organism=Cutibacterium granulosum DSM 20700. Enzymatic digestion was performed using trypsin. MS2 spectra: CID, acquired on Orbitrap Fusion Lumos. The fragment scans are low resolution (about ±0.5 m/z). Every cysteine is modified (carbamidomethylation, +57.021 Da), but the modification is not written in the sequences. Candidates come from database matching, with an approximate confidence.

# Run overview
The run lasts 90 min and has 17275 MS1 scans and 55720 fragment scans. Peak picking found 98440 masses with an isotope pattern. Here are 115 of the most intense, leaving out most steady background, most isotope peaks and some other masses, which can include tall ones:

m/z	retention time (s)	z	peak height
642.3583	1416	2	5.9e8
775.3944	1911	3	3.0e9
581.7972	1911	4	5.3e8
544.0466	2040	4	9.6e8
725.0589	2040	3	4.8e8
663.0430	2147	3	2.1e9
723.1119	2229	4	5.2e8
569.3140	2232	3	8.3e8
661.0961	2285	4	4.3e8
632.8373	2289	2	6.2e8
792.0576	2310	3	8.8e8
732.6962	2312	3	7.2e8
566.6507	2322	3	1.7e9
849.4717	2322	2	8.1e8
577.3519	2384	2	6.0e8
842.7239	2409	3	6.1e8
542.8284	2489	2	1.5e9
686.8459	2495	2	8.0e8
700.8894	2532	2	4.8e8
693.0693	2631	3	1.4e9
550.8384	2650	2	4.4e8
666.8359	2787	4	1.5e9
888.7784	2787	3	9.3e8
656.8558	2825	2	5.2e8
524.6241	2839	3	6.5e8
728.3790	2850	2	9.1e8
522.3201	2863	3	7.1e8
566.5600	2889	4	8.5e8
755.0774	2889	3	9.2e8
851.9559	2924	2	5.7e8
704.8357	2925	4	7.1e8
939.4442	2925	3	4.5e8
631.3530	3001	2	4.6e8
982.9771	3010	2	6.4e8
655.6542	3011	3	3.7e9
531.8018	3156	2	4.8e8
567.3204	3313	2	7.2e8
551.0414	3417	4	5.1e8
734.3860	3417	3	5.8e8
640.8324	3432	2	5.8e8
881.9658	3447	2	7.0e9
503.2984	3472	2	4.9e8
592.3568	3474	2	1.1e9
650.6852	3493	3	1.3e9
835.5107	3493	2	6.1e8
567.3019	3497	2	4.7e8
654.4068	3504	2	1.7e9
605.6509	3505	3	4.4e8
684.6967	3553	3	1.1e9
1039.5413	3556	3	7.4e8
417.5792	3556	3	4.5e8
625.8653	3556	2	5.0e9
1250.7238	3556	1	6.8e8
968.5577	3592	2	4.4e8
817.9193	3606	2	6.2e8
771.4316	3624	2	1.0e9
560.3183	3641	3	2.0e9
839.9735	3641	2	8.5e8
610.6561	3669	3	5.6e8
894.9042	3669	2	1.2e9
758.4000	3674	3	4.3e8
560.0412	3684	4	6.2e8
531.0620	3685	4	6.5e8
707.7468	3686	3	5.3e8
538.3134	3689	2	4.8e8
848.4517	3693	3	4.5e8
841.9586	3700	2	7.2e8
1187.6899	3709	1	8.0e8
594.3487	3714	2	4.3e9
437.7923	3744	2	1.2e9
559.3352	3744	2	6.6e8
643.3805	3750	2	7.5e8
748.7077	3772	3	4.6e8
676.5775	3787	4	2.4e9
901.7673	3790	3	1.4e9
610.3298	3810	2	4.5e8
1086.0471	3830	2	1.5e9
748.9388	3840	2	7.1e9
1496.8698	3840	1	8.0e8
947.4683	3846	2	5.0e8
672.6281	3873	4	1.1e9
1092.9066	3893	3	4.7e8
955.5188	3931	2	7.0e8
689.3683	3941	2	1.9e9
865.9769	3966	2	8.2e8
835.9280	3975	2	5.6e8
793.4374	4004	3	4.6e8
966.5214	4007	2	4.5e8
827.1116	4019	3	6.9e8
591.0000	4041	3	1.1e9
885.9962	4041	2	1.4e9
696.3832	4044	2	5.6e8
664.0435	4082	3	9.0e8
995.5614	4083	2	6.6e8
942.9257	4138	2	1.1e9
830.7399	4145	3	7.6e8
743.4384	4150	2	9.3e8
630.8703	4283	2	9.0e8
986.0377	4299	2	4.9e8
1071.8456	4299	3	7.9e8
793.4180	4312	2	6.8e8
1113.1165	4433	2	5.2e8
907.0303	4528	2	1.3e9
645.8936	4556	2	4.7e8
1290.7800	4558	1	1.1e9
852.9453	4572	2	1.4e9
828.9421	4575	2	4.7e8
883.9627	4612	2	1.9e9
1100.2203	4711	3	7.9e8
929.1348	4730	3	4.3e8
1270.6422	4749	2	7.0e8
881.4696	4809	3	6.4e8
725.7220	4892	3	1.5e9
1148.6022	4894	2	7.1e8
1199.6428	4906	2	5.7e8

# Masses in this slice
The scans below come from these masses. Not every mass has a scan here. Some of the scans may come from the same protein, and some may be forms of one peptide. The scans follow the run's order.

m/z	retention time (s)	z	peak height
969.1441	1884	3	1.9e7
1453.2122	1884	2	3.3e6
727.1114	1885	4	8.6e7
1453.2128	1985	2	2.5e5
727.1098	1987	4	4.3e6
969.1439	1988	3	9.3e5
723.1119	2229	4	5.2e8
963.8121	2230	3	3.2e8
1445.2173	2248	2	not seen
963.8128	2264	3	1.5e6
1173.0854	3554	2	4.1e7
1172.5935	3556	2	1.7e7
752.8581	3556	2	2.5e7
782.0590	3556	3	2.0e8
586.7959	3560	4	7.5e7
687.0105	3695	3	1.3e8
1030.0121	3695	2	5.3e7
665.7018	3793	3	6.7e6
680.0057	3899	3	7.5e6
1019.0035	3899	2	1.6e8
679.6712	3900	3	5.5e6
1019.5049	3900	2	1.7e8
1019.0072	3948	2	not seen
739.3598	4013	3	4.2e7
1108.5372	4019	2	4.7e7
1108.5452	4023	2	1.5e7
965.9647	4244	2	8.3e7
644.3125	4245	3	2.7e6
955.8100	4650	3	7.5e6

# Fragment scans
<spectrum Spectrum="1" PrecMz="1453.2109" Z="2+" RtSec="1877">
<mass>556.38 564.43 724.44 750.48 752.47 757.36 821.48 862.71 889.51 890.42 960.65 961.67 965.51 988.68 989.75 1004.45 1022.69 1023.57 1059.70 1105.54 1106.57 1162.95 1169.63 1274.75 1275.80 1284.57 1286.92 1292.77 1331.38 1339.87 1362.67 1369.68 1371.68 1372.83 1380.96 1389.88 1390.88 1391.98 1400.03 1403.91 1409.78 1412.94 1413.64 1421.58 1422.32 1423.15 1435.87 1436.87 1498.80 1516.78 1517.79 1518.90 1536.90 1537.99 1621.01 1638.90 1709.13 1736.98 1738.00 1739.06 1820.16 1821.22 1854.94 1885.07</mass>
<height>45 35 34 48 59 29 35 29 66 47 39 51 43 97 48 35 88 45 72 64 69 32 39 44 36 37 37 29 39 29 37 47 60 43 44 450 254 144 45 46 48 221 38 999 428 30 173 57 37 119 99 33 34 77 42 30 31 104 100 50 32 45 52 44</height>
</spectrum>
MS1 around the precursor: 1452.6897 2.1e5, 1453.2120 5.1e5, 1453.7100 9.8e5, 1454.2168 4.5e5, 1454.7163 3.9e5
Match: ATIGGRPVHVASQDFTVM(+15.99)GGSAGETQSTK 0.99
From: Methylmalonyl-CoA carboxyltransferase (H641_04588, U1EZ43)
Ion assignments: y5 564.43 | y7 +GE 750.48 | y8 +A 821.48 | y10 +GS 965.51 | y11 +G 1022.69 | y12 +M(+15.99) 1169.63 | y14 +TV 1369.68 | y15 +F 1516.78 | b6 556.38 | b8 +PV 752.47 | b9 +H 889.51 | b10 +V 988.68 | b11 +A 1059.70 | b13 +SQ 1274.75 | b14 +D 1389.88 | b15 +F 1536.90 | b17 +TV 1736.98 | y15-H2O 1498.80 | b16-NH3 1621.01 | a8 724.44 | a10 960.65 | b10 M+1 989.75 | y11 M+1 1023.57 | b13 M+1 1275.80 | b14 M+1 1390.88 | y15 M+1 1517.79 | b17 M+1 1738.00

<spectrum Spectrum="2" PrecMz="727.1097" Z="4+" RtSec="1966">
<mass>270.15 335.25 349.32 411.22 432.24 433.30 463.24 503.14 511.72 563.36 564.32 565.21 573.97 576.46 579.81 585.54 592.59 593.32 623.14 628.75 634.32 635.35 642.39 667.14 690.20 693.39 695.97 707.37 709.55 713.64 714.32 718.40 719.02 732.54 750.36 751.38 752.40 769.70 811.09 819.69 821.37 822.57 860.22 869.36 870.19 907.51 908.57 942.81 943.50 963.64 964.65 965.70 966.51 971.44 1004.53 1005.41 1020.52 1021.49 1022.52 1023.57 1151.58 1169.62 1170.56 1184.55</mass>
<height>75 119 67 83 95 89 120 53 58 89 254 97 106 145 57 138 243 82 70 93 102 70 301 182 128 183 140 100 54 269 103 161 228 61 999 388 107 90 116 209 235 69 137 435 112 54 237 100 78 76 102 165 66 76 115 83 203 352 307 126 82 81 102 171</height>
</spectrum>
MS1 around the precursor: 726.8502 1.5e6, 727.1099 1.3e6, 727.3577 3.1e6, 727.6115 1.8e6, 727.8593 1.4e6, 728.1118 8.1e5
Same neutral mass as scan 1, at another charge. Shared peaks include that scan's y5, y7, y8, y11 and y12.
Match: ATIGGRPVHVASQDFTVM(+15.99)GGSAGETQSTK 0.99
From: Methylmalonyl-CoA carboxyltransferase (H641_04588, U1EZ43)
Ion assignments: y3 +STK 335.25 | y4 +Q 463.24 | y5 +T 564.32 | y6 +E 693.39 | y7 +G 750.36 | y8 +A 821.37 | y8++ 411.22 | y9 +S 908.57 | y11 +GG 1022.52 | y11++ 511.72 | y12 +M(+15.99) 1169.62 | y12++ 585.54 | b16++ 819.69 | b17++ +V 869.36 | b17+++ 579.81 | b18++ +M(+15.99) 942.81 | y11-H2O 1004.53 | y12-H2O 1151.58 | b17-H2O++ 860.22 | y5 M+1 565.21 | y7 M+1 751.38 | y8 M+1 822.57 | y11-H2O M+1 1005.41 | y11 M+1 1023.57

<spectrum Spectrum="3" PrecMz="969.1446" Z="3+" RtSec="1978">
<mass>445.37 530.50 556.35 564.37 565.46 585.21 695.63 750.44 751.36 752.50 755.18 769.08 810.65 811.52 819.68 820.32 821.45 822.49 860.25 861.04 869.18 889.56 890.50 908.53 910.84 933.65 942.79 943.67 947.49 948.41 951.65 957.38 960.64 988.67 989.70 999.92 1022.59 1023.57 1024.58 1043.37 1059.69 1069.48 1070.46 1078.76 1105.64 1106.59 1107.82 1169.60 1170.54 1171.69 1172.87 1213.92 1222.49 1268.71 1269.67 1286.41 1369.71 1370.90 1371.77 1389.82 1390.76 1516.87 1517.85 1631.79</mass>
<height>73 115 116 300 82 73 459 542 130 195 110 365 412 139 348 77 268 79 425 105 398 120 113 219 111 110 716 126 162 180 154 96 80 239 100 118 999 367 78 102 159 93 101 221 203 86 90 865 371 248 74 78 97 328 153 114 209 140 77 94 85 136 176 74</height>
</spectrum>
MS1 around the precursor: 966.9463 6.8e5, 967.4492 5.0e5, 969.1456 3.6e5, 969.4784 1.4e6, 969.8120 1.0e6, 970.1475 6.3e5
The same neutral mass as scan 2, at another charge and at about the same time. The peaks in common include that scan's b18++, y5, y7, y8, y9, y11, y12 and y12++.
Match: ATIGGRPVHVASQDFTVM(+15.99)GGSAGETQSTK 0.99
From: Methylmalonyl-CoA carboxyltransferase (H641_04588, U1EZ43)
Ion assignments: y5 564.37 | y7 +GE 750.44 | y8 +A 821.45 | y9 +S 908.53 | y11 +GG 1022.59 | y12 +M(+15.99) 1169.60 | y12++ 585.21 | y13 +V 1268.71 | y14 +T 1369.71 | y15 +F 1516.87 | y16 +D 1631.79 | b6 556.35 | b8 +PV 752.50 | b9 +H 889.56 | b10 +V 988.67 | b11 +A 1059.69 | b11++ 530.50 | b14 +SQD 1389.82 | b14++ 695.63 | b15++ +F 769.08 | b16++ +T 819.68 | b17++ +V 869.18 | b18++ +M(+15.99) 942.79 | b21++ +GGS 1043.37 | b22++ +A 1078.76 | b25++ +GET 1222.49 | b26++ +Q 1286.41 | y10-H2O 947.49 | y10-NH3 948.41 | b16-H2O++ 810.65 | b17-H2O++ 860.25 | b18-H2O++ 933.65 | a10 960.64 | b20++ or y20-H2O++ 999.92 | y5 M+1 565.46 | y7 M+1 751.36 | y8 M+1 822.49 | b10 M+1 989.70 | y11 M+1 1023.57 | y12 M+1 1170.54 | y13 M+1 1269.67 | y14 M+1 1370.90 | b14 M+1 1390.76

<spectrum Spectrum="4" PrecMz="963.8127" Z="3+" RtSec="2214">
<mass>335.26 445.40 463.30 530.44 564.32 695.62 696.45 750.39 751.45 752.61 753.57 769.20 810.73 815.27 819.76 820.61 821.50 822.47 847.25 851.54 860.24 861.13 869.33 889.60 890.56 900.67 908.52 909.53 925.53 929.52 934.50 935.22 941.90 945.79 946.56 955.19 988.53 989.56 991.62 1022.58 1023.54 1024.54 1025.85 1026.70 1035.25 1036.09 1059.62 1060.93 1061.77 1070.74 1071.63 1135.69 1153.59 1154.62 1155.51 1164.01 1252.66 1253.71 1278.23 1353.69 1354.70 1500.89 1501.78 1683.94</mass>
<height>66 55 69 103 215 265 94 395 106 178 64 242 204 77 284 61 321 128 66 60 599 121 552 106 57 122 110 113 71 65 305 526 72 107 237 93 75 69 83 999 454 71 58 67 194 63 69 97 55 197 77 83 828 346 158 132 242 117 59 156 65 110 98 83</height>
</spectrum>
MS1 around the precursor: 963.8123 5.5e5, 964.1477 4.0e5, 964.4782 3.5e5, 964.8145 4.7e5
Against scan 1, this peptide measures about 15.99 Da lighter. The peaks in common include that scan's b8, b9, b10, b11, y5, y7, y8 and y11. Moved by the same mass: that scan's y12 to 1153.59, y14 to 1353.69, y15 to 1500.89.
Match: ATIGGRPVHVASQDFTVMGGSAGETQSTK 0.99
From: Methylmalonyl-CoA carboxyltransferase (H641_04588, U1EZ43)
Ion assignments: y3 +STK 335.26 | y4 +Q 463.30 | y5 +T 564.32 | y7 +GE 750.39 | y8 +A 821.50 | y9 +S 908.52 | y11 +GG 1022.58 | y12 +M 1153.59 | y13 +V 1252.66 | y14 +T 1353.69 | y15 +F 1500.89 | b8 752.61 | b9 +H 889.60 | b10 +V 988.53 | b11 +A 1059.62 | b11++ 530.44 | b14++ +SQD 695.62 | b15++ +F 769.20 | b16++ +T 819.76 | b17++ +V 869.33 | b18++ +M 934.50 | b20++ +GG 991.62 | b21++ +S 1035.25 | b22++ +A 1070.74 | b24++ +GE 1164.01 | b26++ +TQ 1278.23 | b16-H2O++ 810.73 | b17-H2O++ 860.24 | b18-H2O++ 925.53 | y7 M+1 751.45 | b8 M+1 753.57 | y8 M+1 822.47 | y11 M+1 1023.54 | y12 M+1 1154.62 | y13 M+1 1253.71 | y14 M+1 1354.70 | y15 M+1 1501.78

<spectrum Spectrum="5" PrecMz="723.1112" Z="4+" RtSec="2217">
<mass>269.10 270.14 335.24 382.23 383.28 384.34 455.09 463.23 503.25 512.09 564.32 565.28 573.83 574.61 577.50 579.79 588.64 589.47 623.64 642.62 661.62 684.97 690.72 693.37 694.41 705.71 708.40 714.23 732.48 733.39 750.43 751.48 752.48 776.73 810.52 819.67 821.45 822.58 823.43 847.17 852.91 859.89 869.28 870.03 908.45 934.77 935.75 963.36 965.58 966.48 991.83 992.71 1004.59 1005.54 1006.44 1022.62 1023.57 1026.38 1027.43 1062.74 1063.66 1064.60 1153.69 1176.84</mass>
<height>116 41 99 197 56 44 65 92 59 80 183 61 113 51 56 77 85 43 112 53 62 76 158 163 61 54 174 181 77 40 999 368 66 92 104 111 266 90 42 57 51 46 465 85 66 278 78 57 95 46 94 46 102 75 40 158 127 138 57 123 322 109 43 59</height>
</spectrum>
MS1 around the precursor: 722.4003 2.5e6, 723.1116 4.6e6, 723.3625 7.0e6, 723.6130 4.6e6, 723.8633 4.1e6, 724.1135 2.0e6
The same neutral mass as scan 4, at another charge and at about the same time. Recurring here: scan 4's y3, y4, y5, y7, y8, y9, y11 and y12.
Match: ATIGGRPVHVASQDFTVMGGSAGETQSTK 0.90
From: Methylmalonyl-CoA carboxyltransferase (H641_04588, U1EZ43)
Ion assignments: y3 +STK 335.24 | y4 +Q 463.23 | y5 +T 564.32 | y6 +E 693.37 | y7 +G 750.43 | y8 +A 821.45 | y9 +S 908.45 | y10 +G 965.58 | y11 +G 1022.62 | y11++ 512.09 | y12 +M 1153.69 | y12++ 577.50 | b12++ 573.83 | b16++ 819.67 | b17++ +V 869.28 | b18++ +M 934.77 | b18+++ 623.64 | b20++ +GG 991.83 | b21+++ +S 690.72 | b22+++ +A 714.23 | y7-H2O 732.48 | y11-H2O 1004.59 | b5-H2O 382.23 | b16-H2O++ 810.52 | b5-H2O M+1 383.28 | y5 M+1 565.28 | y6 M+1 694.41 | y7 M+1 751.48 | y8 M+1 822.58 | y10 M+1 966.48 | y11 M+1 1023.57

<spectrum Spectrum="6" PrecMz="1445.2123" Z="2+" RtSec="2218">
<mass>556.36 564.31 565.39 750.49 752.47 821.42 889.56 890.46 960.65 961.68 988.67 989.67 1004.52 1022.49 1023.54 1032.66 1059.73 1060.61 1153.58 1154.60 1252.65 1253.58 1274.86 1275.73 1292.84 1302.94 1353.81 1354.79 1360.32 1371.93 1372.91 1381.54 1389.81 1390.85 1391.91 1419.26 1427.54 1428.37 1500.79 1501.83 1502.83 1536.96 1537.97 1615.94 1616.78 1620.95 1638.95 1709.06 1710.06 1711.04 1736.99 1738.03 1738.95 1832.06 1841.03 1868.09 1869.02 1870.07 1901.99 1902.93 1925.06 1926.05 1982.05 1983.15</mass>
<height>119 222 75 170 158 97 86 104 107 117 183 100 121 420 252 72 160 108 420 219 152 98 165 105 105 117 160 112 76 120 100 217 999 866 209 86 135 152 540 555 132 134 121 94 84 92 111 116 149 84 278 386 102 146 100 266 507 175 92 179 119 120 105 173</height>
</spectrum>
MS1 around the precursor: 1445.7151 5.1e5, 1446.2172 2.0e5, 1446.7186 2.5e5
Same neutral mass as scan 5, in a different charge state and at about the same time. Recurring here: that scan's y5, y7, y8, y11 and y12.
Match: ATIGGRPVHVASQDFTVMGGSAGETQSTK 0.99
From: Methylmalonyl-CoA carboxyltransferase (H641_04588, U1EZ43)
Ion assignments: y5 564.31 | y7 +GE 750.49 | y8 +A 821.42 | y11 +GGS 1022.49 | y12 +M 1153.58 | y13 +V 1252.65 | y14 +T 1353.81 | y15 +F 1500.79 | y16 +D 1615.94 | y19 +ASQ 1901.99 | y26++ 1302.94 | b6 556.36 | b8 +PV 752.47 | b9 +H 889.56 | b10 +V 988.67 | b11 +A 1059.73 | b13 +SQ 1274.86 | b14 +D 1389.81 | b15 +F 1536.96 | b17 +TV 1736.99 | b18 +M 1868.09 | b19 +G 1925.06 | b20 +G 1982.05 | y9-H2O 890.46 | y11-H2O 1004.52 | b16-NH3 1620.95 | a10 960.65 | y5 M+1 565.39 | b10 M+1 989.67 | y11 M+1 1023.54 | b11 M+1 1060.61 | y12 M+1 1154.60 | y13 M+1 1253.58 | b13 M+1 1275.73 | y14 M+1 1354.79 | b14 M+1 1390.85 | y15 M+1 1501.83 | b15 M+1 1537.97 | y16 M+1 1616.78 | b19 M+1 1926.05

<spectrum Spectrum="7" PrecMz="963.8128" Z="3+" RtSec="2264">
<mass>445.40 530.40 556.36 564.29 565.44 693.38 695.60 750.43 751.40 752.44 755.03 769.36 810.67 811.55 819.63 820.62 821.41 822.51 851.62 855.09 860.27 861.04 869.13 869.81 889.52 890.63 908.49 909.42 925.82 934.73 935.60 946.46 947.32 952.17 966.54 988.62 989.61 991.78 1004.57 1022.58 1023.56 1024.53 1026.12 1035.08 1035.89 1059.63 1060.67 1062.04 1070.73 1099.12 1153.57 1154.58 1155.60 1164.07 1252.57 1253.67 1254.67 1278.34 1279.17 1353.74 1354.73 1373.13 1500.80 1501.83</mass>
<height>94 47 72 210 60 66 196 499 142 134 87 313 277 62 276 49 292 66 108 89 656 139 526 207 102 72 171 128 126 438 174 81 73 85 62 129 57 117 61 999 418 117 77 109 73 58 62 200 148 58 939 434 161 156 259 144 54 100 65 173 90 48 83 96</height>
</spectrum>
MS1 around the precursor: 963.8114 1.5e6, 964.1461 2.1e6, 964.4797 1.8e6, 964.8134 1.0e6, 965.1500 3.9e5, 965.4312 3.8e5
Same precursor as scan 4. Shared peaks include that scan's y7, y8, y9, y11, y12, y13, y14 and y15.
Match: ATIGGRPVHVASQDFTVMGGSAGETQSTK 0.99
From: Methylmalonyl-CoA carboxyltransferase (H641_04588, U1EZ43)
Ion assignments: y5 564.29 | y6 +E 693.38 | y7 +G 750.43 | y8 +A 821.41 | y9 +S 908.49 | y11 +GG 1022.58 | y12 +M 1153.57 | y13 +V 1252.57 | y14 +T 1353.74 | y15 +F 1500.80 | b6 556.36 | b9 +PVH 889.52 | b9++ 445.40 | b10 +V 988.62 | b11 +A 1059.63 | b11++ 530.40 | b14++ +SQD 695.60 | b15++ +F 769.36 | b16++ +T 819.63 | b18++ +VM 934.73 | b20++ +GG 991.78 | b21++ +S 1035.08 | b22++ +A 1070.73 | b23++ +G 1099.12 | b24++ +E 1164.07 | b26++ +TQ 1278.34 | y11-H2O 1004.57 | y21-H2O++ 1060.67 | b16-H2O++ 810.67 | b17-H2O++ 860.27 | b21-H2O++ 1026.12 | b17++ or y26+++ 869.13 | y5 M+1 565.44 | y7 M+1 751.40 | y8 M+1 822.51 | b9 M+1 890.63 | y9 M+1 909.42 | b10 M+1 989.61 | y11 M+1 1023.56 | y12 M+1 1154.58 | y13 M+1 1253.67 | y14 M+1 1354.73 | y15 M+1 1501.83

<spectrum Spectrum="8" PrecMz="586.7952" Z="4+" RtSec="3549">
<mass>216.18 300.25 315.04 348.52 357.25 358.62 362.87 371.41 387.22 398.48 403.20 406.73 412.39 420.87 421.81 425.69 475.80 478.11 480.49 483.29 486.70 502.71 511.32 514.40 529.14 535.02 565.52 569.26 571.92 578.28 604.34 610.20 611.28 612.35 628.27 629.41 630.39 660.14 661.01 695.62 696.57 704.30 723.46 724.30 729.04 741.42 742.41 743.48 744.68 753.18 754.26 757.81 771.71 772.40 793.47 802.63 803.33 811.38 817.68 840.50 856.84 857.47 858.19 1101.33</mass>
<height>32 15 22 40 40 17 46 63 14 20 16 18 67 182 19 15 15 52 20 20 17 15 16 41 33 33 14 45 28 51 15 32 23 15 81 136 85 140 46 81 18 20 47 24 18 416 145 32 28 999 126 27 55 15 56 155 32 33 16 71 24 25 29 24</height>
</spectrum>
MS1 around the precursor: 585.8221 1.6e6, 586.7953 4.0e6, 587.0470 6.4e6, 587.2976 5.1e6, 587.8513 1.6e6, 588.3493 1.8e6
Match: ERIDNLVDAYSFDEVGAFRK 0.90
From: Methylmalonyl-CoA carboxyltransferase (H641_04588, U1EZ43)
Ion assignments: y11++ 660.14 | y12++ +A 695.62 | y13++ +D 753.18 | y14++ +V 802.63 | b4 514.40 | b5 +N 628.27 | b6 +L 741.42 | b7 +V 840.50 | b7++ 420.87 | b6-H2O 723.46 | b6 M+1 742.41

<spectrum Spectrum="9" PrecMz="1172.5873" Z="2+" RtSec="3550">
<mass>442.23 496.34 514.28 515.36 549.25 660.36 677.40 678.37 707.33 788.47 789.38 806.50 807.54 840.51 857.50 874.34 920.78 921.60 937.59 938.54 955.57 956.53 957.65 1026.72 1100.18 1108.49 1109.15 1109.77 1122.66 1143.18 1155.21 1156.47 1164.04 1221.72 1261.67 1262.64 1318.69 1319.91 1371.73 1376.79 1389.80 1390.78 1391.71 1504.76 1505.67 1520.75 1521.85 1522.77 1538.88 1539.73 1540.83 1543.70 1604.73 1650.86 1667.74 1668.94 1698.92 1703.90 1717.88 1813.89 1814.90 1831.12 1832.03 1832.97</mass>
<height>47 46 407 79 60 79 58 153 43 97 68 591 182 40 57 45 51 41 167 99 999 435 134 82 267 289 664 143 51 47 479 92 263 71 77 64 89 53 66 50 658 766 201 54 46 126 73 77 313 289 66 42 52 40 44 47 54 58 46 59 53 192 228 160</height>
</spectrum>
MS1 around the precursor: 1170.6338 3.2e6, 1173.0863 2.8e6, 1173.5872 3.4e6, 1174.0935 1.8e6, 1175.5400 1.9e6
Match: ERIDNLVDAYSFDEVGAFRK 0.90
From: Methylmalonyl-CoA carboxyltransferase (H641_04588, U1EZ43)
Ion assignments: y6 677.40 | y7 +E 806.50 | y11 1318.69 | y12 +A 1389.80 | y13 +D 1504.76 | y16 +NLV 1831.12 | y19++ +RID 1108.49 | b4 514.28 | b7 +NLV 840.51 | b8 +D 955.57 | b9 +A 1026.72 | b13 1538.88 | b14 +E 1667.74 | y7-H2O 788.47 | y12-H2O 1371.73 | y15-H2O 1698.92 | y16-NH3 1813.89 | b4-H2O 496.34 | b8-H2O 937.59 | b13-H2O 1520.75 | b14-NH3 1650.86 | b4 M+1 515.36 | y7 M+1 807.54 | b8 M+1 956.53 | y13 M+1 1505.67 | b13 M+1 1539.73 | b14 M+1 1668.94 | y16-NH3 M+1 1814.90 | y16 M+1 1832.03

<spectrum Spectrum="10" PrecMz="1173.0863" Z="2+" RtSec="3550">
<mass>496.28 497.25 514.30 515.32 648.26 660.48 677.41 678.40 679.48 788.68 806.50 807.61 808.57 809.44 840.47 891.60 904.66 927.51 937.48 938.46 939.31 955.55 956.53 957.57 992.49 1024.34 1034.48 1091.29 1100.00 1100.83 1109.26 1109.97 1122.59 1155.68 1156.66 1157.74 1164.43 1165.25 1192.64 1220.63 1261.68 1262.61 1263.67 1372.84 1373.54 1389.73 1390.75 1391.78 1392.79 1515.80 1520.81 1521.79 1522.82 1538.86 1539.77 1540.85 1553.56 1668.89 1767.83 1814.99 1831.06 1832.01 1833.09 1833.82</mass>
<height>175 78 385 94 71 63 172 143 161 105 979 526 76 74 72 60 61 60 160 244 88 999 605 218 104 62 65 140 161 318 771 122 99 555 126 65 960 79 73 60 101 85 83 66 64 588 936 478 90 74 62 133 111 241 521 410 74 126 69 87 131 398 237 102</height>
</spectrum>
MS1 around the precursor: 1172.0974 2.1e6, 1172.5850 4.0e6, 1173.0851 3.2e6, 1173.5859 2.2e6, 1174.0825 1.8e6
Match: ERIDNLVDAYSFDEVGAFRK at M+1 0.80; else ERIDN(+0.98)LVDAYSFDEVGAFRK 0.10
From: Methylmalonyl-CoA carboxyltransferase (H641_04588, U1EZ43)
Ion assignments for the first candidate: y6 677.41 | y7 +E 806.50 | y10 +SFD 1155.68 | y12 +AY 1389.73 | y16 1831.06 | b4 514.30 | b7 +NLV 840.47 | b8 +D 955.55 | b13 1538.86 | y6-NH3 660.48 | y12-NH3 1372.84 | b4-H2O 496.28 | b8-H2O 937.48 | b8-NH3 938.46 | b13-H2O 1520.81 | b13-NH3 1521.79 | a8 927.51 | prec-NH3++ 1164.43 | b4 M+1 515.32 | y7 M+1 807.61 | b8-NH3 M+1 939.31 | b8 M+1 956.53 | y10 M+1 1156.66 | b13-NH3 M+1 1522.82

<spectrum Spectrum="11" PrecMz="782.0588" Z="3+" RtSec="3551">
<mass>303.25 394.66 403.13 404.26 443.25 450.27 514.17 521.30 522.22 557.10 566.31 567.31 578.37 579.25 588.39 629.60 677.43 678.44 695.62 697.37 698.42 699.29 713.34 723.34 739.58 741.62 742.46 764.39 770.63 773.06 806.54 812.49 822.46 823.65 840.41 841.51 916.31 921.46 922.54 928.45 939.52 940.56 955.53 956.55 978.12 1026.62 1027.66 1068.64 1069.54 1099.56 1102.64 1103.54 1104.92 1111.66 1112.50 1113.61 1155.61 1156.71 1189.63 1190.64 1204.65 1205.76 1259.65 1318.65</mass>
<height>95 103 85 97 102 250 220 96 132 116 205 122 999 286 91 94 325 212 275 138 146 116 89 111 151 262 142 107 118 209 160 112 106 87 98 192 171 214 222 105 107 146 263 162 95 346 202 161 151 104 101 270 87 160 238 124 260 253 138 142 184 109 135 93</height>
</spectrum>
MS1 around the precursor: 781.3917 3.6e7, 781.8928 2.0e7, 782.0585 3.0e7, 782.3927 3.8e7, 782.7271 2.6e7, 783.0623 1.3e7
Same neutral mass as scan 9, at another charge and at about the same time. Shared peaks include that scan's b7, b8, b9, y6, y7 and y11.
Match: ERIDNLVDAYSFDEVGAFRK 0.99
From: Methylmalonyl-CoA carboxyltransferase (H641_04588, U1EZ43)
Ion assignments: y2 +RK 303.25 | y3 +F 450.27 | y4 +A 521.30 | y5 +G 578.37 | y6 +V 677.43 | y7 +E 806.54 | y8 +D 921.46 | y9 +F 1068.64 | y10 +S 1155.61 | y11 +Y 1318.65 | y12++ +A 695.62 | y16++ 916.31 | b7 840.41 | b8 +D 955.53 | b9 +A 1026.62 | b10 +Y 1189.63 | b7-H2O 822.46 | a7 812.49 | y5 M+1 579.25 | b8 M+1 956.55 | b9 M+1 1027.66

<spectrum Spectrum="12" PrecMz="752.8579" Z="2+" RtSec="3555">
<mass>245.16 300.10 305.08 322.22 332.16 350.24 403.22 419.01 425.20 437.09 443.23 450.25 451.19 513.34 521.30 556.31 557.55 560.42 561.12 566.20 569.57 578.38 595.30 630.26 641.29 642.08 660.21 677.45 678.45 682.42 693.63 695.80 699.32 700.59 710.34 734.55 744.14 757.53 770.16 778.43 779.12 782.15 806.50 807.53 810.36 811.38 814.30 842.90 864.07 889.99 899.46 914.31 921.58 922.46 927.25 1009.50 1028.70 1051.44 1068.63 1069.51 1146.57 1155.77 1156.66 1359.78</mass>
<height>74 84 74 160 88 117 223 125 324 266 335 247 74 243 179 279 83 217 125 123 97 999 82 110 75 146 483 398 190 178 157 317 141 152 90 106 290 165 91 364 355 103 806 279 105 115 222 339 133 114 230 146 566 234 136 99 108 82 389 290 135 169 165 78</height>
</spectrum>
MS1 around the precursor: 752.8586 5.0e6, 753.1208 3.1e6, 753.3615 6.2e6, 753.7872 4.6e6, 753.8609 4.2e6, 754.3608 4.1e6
Against scan 11, this peptide measures about 839.45 Da lighter. The two peak together, so the shorter may have broken off the longer in the ion source. Shared peaks include scan 11's y4, y5, y6, y7, y8, y9, y10 and y12++. Shifted by that mass: that scan's b10 to 350.24 (b3 here).
Match: DAYSFDEVGAFRK 0.99
From: Methylmalonyl-CoA carboxyltransferase (H641_04588, U1EZ43)
Ion assignments: y3 +FRK 450.25 | y4 +A 521.30 | y5 +G 578.38 | y6 +V 677.45 | y7 +E 806.50 | y8 +D 921.58 | y9 +F 1068.63 | y10 +S 1155.77 | y11++ +Y 660.21 | y12++ +A 695.80 | b3 +DAY 350.24 | b4 +S 437.09 | b6 +FD 699.32 | b8 +EV 927.25 | y5-H2O 560.42 | b3-H2O 332.16 | b5-H2O 566.20 | b7-H2O 810.36 | a3 322.22 | a5 556.31 | prec-H2O++ 744.14 | y3 M+1 451.19 | y6 M+1 678.45 | y7 M+1 807.53 | y8 M+1 922.46 | y9 M+1 1069.51

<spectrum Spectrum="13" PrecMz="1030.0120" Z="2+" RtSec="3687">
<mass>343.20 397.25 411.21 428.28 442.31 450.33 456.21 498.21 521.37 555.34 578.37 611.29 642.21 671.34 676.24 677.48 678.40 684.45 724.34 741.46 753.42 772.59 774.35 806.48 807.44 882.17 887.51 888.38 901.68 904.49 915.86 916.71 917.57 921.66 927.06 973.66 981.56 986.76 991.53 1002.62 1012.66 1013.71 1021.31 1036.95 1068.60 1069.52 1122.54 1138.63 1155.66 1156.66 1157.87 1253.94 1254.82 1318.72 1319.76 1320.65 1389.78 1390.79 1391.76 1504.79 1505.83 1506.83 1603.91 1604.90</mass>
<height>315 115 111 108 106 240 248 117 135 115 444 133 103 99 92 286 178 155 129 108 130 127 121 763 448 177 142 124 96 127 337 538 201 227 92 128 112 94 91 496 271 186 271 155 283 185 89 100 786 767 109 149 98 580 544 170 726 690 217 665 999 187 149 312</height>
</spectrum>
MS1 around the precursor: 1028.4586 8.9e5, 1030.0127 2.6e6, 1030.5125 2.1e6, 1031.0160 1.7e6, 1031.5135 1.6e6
Relative to scan 8, this peptide measures about 285.14 Da lighter. Moved by the same mass: scan 8's b5 to 343.20 (b3 here), b6 to 456.21 (b4 here), b7 to 555.34 (b5 here).
Match: IDNLVDAYSFDEVGAFRK 0.99
From: Methylmalonyl-CoA carboxyltransferase (H641_04588, U1EZ43)
Ion assignments: y3 +FRK 450.33 | y4 +A 521.37 | y5 +G 578.37 | y6 +V 677.48 | y7 +E 806.48 | y8 +D 921.66 | y9 +F 1068.60 | y10 +S 1155.66 | y11 +Y 1318.72 | y12 +A 1389.78 | y13 +D 1504.79 | y14 +V 1603.91 | y16++ +NL 915.86 | b3 +IDN 343.20 | b4 +L 456.21 | b5 +V 555.34 | b7 +DA 741.46 | b8 +Y 904.49 | b9 +S 991.53 | b10 +F 1138.63 | b7-NH3 724.34 | b8-NH3 887.51 | a4 428.28 | y17++ or b9-H2O 973.66 | prec-H2O++ 1021.31 | y7 M+1 807.44 | y9 M+1 1069.52 | y11 M+1 1319.76 | y12 M+1 1390.79

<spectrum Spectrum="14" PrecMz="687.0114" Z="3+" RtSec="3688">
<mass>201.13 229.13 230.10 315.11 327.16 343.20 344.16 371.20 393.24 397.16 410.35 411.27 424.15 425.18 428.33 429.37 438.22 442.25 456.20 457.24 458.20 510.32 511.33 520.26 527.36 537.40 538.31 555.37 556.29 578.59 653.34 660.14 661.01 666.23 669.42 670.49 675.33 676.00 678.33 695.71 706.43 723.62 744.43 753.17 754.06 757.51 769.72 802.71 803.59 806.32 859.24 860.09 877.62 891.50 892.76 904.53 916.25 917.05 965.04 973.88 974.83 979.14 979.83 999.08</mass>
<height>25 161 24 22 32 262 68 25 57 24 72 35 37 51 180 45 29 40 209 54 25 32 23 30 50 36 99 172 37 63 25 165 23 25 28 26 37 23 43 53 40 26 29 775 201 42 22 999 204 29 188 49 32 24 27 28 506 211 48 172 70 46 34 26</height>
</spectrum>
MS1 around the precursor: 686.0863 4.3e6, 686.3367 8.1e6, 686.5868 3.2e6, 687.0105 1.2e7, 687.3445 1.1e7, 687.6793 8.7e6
Same neutral mass as scan 13, in a different charge state and at about the same time. The peaks in common include scan 13's b3, b4, b5 and y16++.
Match: IDNLVDAYSFDEVGAFRK 0.99
From: Methylmalonyl-CoA carboxyltransferase (H641_04588, U1EZ43)
Ion assignments: y11++ 660.14 | y13++ +DA 753.17 | y14++ +V 802.71 | y15++ +L 859.24 | y16++ +N 916.25 | y17++ +D 973.88 | b2 +ID 229.13 | b3 +N 343.20 | b4 +L 456.20 | b5 +V 555.37 | b5-NH3 538.31 | b6-NH3 653.34 | a2 201.13 | a4 428.33 | b4 M+1 457.24 | b5 M+1 556.29

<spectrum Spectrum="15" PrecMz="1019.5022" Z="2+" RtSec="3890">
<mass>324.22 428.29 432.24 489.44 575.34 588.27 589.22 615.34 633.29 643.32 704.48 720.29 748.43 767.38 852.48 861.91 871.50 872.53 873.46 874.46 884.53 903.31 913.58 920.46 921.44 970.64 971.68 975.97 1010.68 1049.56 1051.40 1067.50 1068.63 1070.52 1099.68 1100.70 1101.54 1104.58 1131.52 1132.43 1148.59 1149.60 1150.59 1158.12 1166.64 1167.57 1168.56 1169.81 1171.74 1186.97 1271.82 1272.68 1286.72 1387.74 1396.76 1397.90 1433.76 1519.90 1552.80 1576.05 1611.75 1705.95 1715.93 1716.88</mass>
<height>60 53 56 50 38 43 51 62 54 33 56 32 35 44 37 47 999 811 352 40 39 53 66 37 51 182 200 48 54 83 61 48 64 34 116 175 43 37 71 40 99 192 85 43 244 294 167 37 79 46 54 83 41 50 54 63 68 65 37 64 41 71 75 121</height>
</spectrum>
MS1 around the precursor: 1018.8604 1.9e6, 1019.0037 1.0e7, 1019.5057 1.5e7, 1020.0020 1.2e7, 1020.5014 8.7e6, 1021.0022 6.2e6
Match: TTLFGMDTAEVPADGVVTGR at M+1 0.90
From: Methylmalonyl-CoA carboxyltransferase (H641_04588, U1EZ43)
Ion assignments: y4 432.24 | y6 +GV 588.27 | y9 +PAD 871.50 | y10 +V 970.64 | y11 +E 1099.68 | y13 +TA 1271.82 | b10 1067.50 | b11 +V 1166.64 | b6-H2O 633.29 | b7-H2O 748.43 | b9-H2O 920.46 | b10-H2O 1049.56 | b11-H2O 1148.59 | b11-NH3 1149.60 | b11-NH3 M+1 1150.59

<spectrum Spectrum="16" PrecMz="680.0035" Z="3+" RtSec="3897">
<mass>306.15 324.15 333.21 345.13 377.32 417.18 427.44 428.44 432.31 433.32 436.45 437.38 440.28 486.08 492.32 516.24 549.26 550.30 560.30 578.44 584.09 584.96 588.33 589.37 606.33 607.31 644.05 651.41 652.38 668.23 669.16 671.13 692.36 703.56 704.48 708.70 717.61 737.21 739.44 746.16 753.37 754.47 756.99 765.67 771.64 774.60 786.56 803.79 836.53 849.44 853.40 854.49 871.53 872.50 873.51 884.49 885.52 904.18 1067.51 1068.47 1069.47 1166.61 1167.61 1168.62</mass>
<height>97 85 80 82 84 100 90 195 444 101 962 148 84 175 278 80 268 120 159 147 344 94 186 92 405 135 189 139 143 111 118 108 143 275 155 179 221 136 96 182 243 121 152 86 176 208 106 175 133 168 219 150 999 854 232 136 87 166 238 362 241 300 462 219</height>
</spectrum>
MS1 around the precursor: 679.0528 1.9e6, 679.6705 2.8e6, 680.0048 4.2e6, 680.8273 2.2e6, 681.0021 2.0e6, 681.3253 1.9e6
Match: TTLFGMDTAEVPADGVVTGR at M+1 0.90
From: Methylmalonyl-CoA carboxyltransferase (H641_04588, U1EZ43)
Ion assignments: y3 +TGR 333.21 | y4 +V 432.31 | y6 +GV 588.33 | y7 +D 703.56 | y8 +A 774.60 | y9 +P 871.53 | y9++ 436.45 | y10++ +V 486.08 | b6 651.41 | b10 1067.51 | b11 +V 1166.61 | b11++ 584.09 | b8-H2O 849.44 | a5 492.32 | y4 M+1 433.32 | y6 M+1 589.37 | y7 M+1 704.48

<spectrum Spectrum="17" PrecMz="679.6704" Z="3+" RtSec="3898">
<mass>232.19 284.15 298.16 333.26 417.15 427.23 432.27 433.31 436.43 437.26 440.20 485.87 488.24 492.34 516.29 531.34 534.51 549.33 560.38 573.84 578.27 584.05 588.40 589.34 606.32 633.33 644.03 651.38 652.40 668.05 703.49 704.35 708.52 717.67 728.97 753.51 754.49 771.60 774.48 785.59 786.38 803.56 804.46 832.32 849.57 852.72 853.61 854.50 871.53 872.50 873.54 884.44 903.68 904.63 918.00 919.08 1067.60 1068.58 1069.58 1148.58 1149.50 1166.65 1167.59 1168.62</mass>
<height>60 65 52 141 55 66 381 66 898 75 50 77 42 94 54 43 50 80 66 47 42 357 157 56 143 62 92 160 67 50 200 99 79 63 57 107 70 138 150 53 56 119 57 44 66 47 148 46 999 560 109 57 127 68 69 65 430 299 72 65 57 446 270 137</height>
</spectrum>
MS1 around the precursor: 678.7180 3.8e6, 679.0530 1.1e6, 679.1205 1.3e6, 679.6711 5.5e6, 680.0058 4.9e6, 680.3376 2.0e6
Match: TTLFGMDTAEVPADGVVTGR 0.99
From: Methylmalonyl-CoA carboxyltransferase (H641_04588, U1EZ43)
Ion assignments: y2 +GR 232.19 | y3 +T 333.26 | y4 +V 432.27 | y5 +V 531.34 | y6 +G 588.40 | y7 +D 703.49 | y8 +A 774.48 | y9 +P 871.53 | y9++ 436.43 | y10++ +V 485.87 | y18++ 918.00 | b6 651.38 | b10 1067.60 | b11 +V 1166.65 | b11++ 584.05 | b13++ +PA 668.05 | b16++ +DGV 803.56 | b18++ +VT 903.68 | b3-H2O 298.16 | b6-H2O 633.33 | b11-H2O 1148.58 | a5 492.34 | y4 M+1 433.31 | y6 M+1 589.34 | b6 M+1 652.40 | y7 M+1 704.35 | y9 M+1 872.50 | b10 M+1 1068.58 | b11-H2O M+1 1149.50 | b11 M+1 1167.59

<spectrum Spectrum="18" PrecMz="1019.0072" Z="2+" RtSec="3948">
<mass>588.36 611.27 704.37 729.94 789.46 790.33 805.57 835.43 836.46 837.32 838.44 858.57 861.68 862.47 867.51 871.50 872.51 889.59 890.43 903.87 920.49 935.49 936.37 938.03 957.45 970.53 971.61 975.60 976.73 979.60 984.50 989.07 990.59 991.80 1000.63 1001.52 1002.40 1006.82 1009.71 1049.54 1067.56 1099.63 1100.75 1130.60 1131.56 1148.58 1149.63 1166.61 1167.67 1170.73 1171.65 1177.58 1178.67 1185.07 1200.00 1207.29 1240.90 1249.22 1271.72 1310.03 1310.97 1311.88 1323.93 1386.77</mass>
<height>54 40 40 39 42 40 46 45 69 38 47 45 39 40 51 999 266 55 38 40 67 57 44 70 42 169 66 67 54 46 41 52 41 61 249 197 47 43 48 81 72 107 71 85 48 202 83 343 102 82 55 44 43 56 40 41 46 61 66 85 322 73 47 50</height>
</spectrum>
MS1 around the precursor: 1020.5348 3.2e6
Same neutral mass as scan 17, in a different charge state. Shared peaks include that scan's b10, b11, y6 and y9.
Match: TTLFGMDTAEVPADGVVTGR 0.90
From: Methylmalonyl-CoA carboxyltransferase (H641_04588, U1EZ43)
Ion assignments: y6 588.36 | y9 +PAD 871.50 | y10 +V 970.53 | y11 +E 1099.63 | y12 +A 1170.73 | y13 +T 1271.72 | y14 +D 1386.77 | b8 867.51 | b10 +AE 1067.56 | b11 +V 1166.61 | b9-H2O 920.49 | b10-H2O 1049.54 | b11-H2O 1148.58 | y9 M+1 872.51 | y10 M+1 971.61 | y11 M+1 1100.75 | b11-H2O M+1 1149.63 | b11 M+1 1167.67 | y12 M+1 1171.65

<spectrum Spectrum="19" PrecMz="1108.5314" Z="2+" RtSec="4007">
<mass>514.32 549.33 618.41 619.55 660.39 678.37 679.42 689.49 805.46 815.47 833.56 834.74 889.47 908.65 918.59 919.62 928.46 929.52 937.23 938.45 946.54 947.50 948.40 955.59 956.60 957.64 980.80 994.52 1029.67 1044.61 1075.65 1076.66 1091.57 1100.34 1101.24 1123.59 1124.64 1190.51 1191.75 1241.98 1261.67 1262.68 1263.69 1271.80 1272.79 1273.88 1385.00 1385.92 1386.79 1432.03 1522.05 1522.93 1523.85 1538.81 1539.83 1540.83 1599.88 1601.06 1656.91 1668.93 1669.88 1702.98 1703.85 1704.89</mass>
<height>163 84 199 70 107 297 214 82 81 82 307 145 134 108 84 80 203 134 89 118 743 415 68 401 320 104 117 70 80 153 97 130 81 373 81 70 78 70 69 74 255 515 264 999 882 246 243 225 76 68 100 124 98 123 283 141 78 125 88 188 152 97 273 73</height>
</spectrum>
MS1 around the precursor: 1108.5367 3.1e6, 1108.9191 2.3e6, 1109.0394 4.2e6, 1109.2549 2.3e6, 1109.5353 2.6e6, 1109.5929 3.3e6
Compared with scan 11, the neutral mass is about 128.11 Da lighter. The peaks in common include scan 11's b8. Moved by the same mass: scan 11's y6 to 549.33 (y5 here), y7 to 678.37 (y6 here), y11 to 1190.51 (y10 here).
Match: ERIDNLVDAYSFDEVGAFR 0.90
From: Methylmalonyl-CoA carboxyltransferase (H641_04588, U1EZ43)
Ion assignments: y5 549.33 | y6 +E 678.37 | y10 1190.51 | y11 +A 1261.67 | y15 1702.98 | b4 514.32 | b8 955.59 | b13 1538.81 | y6-H2O 660.39 | b8-NH3 938.45

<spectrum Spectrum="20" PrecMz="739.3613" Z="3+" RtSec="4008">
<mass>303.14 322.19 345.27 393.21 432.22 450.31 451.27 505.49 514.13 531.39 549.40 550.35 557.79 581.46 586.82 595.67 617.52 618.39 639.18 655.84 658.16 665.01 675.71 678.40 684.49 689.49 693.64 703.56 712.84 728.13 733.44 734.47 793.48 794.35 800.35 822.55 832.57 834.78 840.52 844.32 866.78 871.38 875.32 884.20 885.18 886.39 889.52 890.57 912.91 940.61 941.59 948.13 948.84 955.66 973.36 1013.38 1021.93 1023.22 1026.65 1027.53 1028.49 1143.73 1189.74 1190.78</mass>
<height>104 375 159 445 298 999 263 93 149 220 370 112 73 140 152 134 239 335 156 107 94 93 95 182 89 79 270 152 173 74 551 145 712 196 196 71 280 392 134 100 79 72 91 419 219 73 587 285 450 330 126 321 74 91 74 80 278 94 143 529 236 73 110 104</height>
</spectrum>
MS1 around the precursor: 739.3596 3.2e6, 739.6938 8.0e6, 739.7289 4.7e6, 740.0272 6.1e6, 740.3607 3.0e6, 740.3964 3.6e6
The same neutral mass as scan 19, at another charge and at about the same time. Recurring here: that scan's b8, y5 and y6.
Match: ERIDNLVDAYSFDEVGAFR 0.99
From: Methylmalonyl-CoA carboxyltransferase (H641_04588, U1EZ43)
Ion assignments: y2 +FR 322.19 | y3 +A 393.21 | y4 +G 450.31 | y5 +V 549.40 | y6 +E 678.40 | y7 +D 793.48 | y8 +F 940.61 | y9 +S 1027.53 | b7 840.52 | b8 +D 955.66 | b9 +A 1026.65 | b10 +Y 1189.74 | b11++ +S 639.18 | b14++ +FDE 834.78 | b15++ +V 884.20 | b16++ +G 912.91 | b17++ +A 948.13 | y5-H2O 531.39 | b7-H2O 822.55 | b12-H2O++ 703.56 | b10++ or y10++ 595.67 | prec-H2O+++ 733.44 | y4 M+1 451.27 | y5 M+1 550.35 | y7 M+1 794.35 | y8 M+1 941.59 | y9 M+1 1028.49

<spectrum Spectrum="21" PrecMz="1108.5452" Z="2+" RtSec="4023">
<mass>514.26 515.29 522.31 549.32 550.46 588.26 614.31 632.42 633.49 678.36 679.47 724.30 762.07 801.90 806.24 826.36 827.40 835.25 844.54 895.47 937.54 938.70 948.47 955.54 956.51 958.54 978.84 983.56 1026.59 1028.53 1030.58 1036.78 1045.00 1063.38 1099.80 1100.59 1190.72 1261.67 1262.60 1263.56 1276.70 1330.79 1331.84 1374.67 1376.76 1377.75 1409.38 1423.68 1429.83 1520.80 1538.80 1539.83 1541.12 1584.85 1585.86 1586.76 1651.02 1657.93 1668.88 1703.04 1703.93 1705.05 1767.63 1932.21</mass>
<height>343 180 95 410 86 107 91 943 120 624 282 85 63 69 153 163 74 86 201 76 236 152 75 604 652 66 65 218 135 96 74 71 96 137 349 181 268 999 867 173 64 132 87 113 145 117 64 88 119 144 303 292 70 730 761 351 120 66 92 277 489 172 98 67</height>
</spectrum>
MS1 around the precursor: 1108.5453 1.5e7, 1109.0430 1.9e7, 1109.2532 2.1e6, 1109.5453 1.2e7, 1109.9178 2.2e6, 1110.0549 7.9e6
The same neutral mass as scan 20, at another charge and at about the same time. The peaks in common include scan 20's b8, b9, y5 and y6.
Match: ERIDNLVDAYSFDEVGAFR 0.90
From: Methylmalonyl-CoA carboxyltransferase (H641_04588, U1EZ43)
Ion assignments: y5 549.32 | y6 +E 678.36 | y10 1190.72 | y11 +A 1261.67 | y12 +D 1376.76 | y15 +NLV 1703.04 | b4 514.26 | b8 955.54 | b9 +A 1026.59 | b11 +YS 1276.70 | b12 +F 1423.68 | b13 +D 1538.80 | b6-NH3 724.30 | b8-H2O 937.54 | b13-H2O 1520.80 | prec-H2O++ 1099.80 | y5 M+1 550.46 | y6 M+1 679.47 | b8-H2O M+1 938.70 | y11 M+1 1262.60 | y12 M+1 1377.75 | b13 M+1 1539.83

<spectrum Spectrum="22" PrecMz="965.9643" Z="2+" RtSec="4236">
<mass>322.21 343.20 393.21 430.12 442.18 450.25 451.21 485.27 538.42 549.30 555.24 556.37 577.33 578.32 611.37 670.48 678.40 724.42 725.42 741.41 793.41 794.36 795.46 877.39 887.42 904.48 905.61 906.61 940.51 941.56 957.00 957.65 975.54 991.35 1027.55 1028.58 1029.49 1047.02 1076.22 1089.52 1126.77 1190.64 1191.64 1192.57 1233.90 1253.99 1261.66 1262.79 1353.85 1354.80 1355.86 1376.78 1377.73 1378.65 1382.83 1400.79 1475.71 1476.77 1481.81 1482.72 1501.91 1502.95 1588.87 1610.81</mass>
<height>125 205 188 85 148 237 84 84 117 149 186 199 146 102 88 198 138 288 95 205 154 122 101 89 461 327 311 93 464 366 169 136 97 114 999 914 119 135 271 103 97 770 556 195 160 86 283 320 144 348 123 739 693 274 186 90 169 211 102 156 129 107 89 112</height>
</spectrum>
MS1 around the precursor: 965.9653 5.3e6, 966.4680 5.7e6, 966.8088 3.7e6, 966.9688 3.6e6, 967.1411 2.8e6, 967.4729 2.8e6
Compared with scan 13, this peptide measures about 128.10 Da lighter. The peaks in common include scan 13's b3, b5, b7 and b8. Shifted by that mass: scan 13's y3 to 322.21 (y2 here), y4 to 393.21 (y3 here), y5 to 450.25 (y4 here), y6 to 549.30 (y5 here), y7 to 678.40 (y6 here).
Match: IDNLVDAYSFDEVGAFR 0.99
From: Methylmalonyl-CoA carboxyltransferase (H641_04588, U1EZ43)
Ion assignments: y2 +FR 322.21 | y3 +A 393.21 | y4 +G 450.25 | y5 +V 549.30 | y6 +E 678.40 | y7 +D 793.41 | y8 +F 940.51 | y9 +S 1027.55 | y10 +Y 1190.64 | y11 +A 1261.66 | y12 +D 1376.78 | y13 +V 1475.71 | y14 +L 1588.87 | b3 +IDN 343.20 | b5 +LV 555.24 | b6 +D 670.48 | b7 +A 741.41 | b8 +Y 904.48 | b13 1481.81 | b5-NH3 538.42 | b7-NH3 724.42 | b8-NH3 887.42 | prec-H2O++ 957.00 | y4 M+1 451.21 | b7-NH3 M+1 725.42 | y10 M+1 1191.64 | y12 M+1 1377.73

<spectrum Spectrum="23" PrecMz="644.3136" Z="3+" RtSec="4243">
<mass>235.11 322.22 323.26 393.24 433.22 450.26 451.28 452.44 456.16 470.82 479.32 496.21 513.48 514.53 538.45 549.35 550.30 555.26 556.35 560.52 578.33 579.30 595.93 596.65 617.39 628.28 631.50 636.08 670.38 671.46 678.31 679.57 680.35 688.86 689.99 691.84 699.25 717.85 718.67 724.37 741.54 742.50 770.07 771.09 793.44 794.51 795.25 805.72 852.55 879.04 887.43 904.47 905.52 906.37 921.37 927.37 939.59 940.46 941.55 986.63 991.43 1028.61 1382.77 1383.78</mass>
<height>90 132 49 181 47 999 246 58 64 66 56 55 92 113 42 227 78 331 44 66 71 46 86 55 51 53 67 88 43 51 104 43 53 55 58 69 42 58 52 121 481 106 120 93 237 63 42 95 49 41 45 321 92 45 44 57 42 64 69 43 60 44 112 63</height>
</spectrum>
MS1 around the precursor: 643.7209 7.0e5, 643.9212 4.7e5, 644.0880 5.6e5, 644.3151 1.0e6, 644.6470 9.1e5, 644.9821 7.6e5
Same neutral mass as scan 22, at another charge and at about the same time. The peaks in common include scan 22's b8, y2, y3, y4, y5, y6, y7 and y8.
Match: IDNLVDAYSFDEVGAFR 0.99
From: Methylmalonyl-CoA carboxyltransferase (H641_04588, U1EZ43)
Ion assignments: y2 +FR 322.22 | y3 +A 393.24 | y4 +G 450.26 | y5 +V 549.35 | y6 +E 678.31 | y7 +D 793.44 | y8 +F 940.46 | y8++ 470.82 | y9++ +S 514.53 | y10++ +Y 595.93 | y11++ +A 631.50 | y12++ +D 688.86 | b4 456.16 | b5 +V 555.26 | b6 +D 670.38 | b8 +AY 904.47 | b9 +S 991.43 | b9++ 496.21 | b12 +FDE 1382.77 | b12++ 691.84 | b13++ +V 741.54 | b14++ +G 770.07 | b15++ +A 805.72 | b16++ +F 879.04 | y4-NH3 433.22 | b7-NH3 724.37 | b8-NH3 887.43 | y4 M+1 451.28 | y5 M+1 550.30 | b5 M+1 556.35 | y7 M+1 794.51 | b8 M+1 905.52 | b12 M+1 1383.78

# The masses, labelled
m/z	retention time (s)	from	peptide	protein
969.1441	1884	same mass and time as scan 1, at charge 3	ATIGGRPVHVASQDFTVM(+15.99)GGSAGETQSTK	Methylmalonyl-CoA carboxyltransferase (U1EZ43)
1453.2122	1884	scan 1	ATIGGRPVHVASQDFTVM(+15.99)GGSAGETQSTK	Methylmalonyl-CoA carboxyltransferase (U1EZ43)
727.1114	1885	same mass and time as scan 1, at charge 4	ATIGGRPVHVASQDFTVM(+15.99)GGSAGETQSTK	Methylmalonyl-CoA carboxyltransferase (U1EZ43)
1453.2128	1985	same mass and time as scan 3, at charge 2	ATIGGRPVHVASQDFTVM(+15.99)GGSAGETQSTK	Methylmalonyl-CoA carboxyltransferase (U1EZ43)
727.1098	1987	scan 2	ATIGGRPVHVASQDFTVM(+15.99)GGSAGETQSTK	Methylmalonyl-CoA carboxyltransferase (U1EZ43)
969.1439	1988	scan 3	ATIGGRPVHVASQDFTVM(+15.99)GGSAGETQSTK	Methylmalonyl-CoA carboxyltransferase (U1EZ43)
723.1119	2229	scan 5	ATIGGRPVHVASQDFTVMGGSAGETQSTK	Methylmalonyl-CoA carboxyltransferase (U1EZ43)
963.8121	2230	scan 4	ATIGGRPVHVASQDFTVMGGSAGETQSTK	Methylmalonyl-CoA carboxyltransferase (U1EZ43)
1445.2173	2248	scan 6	ATIGGRPVHVASQDFTVMGGSAGETQSTK	Methylmalonyl-CoA carboxyltransferase (U1EZ43)
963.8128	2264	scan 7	ATIGGRPVHVASQDFTVMGGSAGETQSTK	Methylmalonyl-CoA carboxyltransferase (U1EZ43)
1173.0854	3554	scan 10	ERIDNLVDAYSFDEVGAFRK at M+1 (uncertain)	Methylmalonyl-CoA carboxyltransferase (U1EZ43)
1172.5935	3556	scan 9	ERIDNLVDAYSFDEVGAFRK	Methylmalonyl-CoA carboxyltransferase (U1EZ43)
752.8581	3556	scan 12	DAYSFDEVGAFRK	Methylmalonyl-CoA carboxyltransferase (U1EZ43)
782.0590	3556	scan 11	ERIDNLVDAYSFDEVGAFRK	Methylmalonyl-CoA carboxyltransferase (U1EZ43)
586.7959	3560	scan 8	ERIDNLVDAYSFDEVGAFRK	Methylmalonyl-CoA carboxyltransferase (U1EZ43)
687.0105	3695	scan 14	IDNLVDAYSFDEVGAFRK	Methylmalonyl-CoA carboxyltransferase (U1EZ43)
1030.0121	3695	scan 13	IDNLVDAYSFDEVGAFRK	Methylmalonyl-CoA carboxyltransferase (U1EZ43)
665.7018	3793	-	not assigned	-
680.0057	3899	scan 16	TTLFGMDTAEVPADGVVTGR at M+1	Methylmalonyl-CoA carboxyltransferase (U1EZ43)
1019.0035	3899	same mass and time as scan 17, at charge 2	TTLFGMDTAEVPADGVVTGR	Methylmalonyl-CoA carboxyltransferase (U1EZ43)
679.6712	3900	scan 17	TTLFGMDTAEVPADGVVTGR	Methylmalonyl-CoA carboxyltransferase (U1EZ43)
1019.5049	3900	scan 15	TTLFGMDTAEVPADGVVTGR at M+1	Methylmalonyl-CoA carboxyltransferase (U1EZ43)
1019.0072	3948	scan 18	TTLFGMDTAEVPADGVVTGR	Methylmalonyl-CoA carboxyltransferase (U1EZ43)
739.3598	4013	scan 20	ERIDNLVDAYSFDEVGAFR	Methylmalonyl-CoA carboxyltransferase (U1EZ43)
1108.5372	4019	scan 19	ERIDNLVDAYSFDEVGAFR	Methylmalonyl-CoA carboxyltransferase (U1EZ43)
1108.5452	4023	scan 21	ERIDNLVDAYSFDEVGAFR	Methylmalonyl-CoA carboxyltransferase (U1EZ43)
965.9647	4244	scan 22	IDNLVDAYSFDEVGAFR	Methylmalonyl-CoA carboxyltransferase (U1EZ43)
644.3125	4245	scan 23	IDNLVDAYSFDEVGAFR	Methylmalonyl-CoA carboxyltransferase (U1EZ43)
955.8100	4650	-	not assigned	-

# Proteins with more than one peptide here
- Scans 1, 2, 3, 4, 5, 6, 7, 8, 9, 10, 11, 12, 13, 14, 15, 16, 17, 18, 19, 20, 21, 22 and 23: 7 peptides of Methylmalonyl-CoA carboxyltransferase (H641_04588, U1EZ43). These scans cover residues 49-68 and 71-119 of its 524 residues.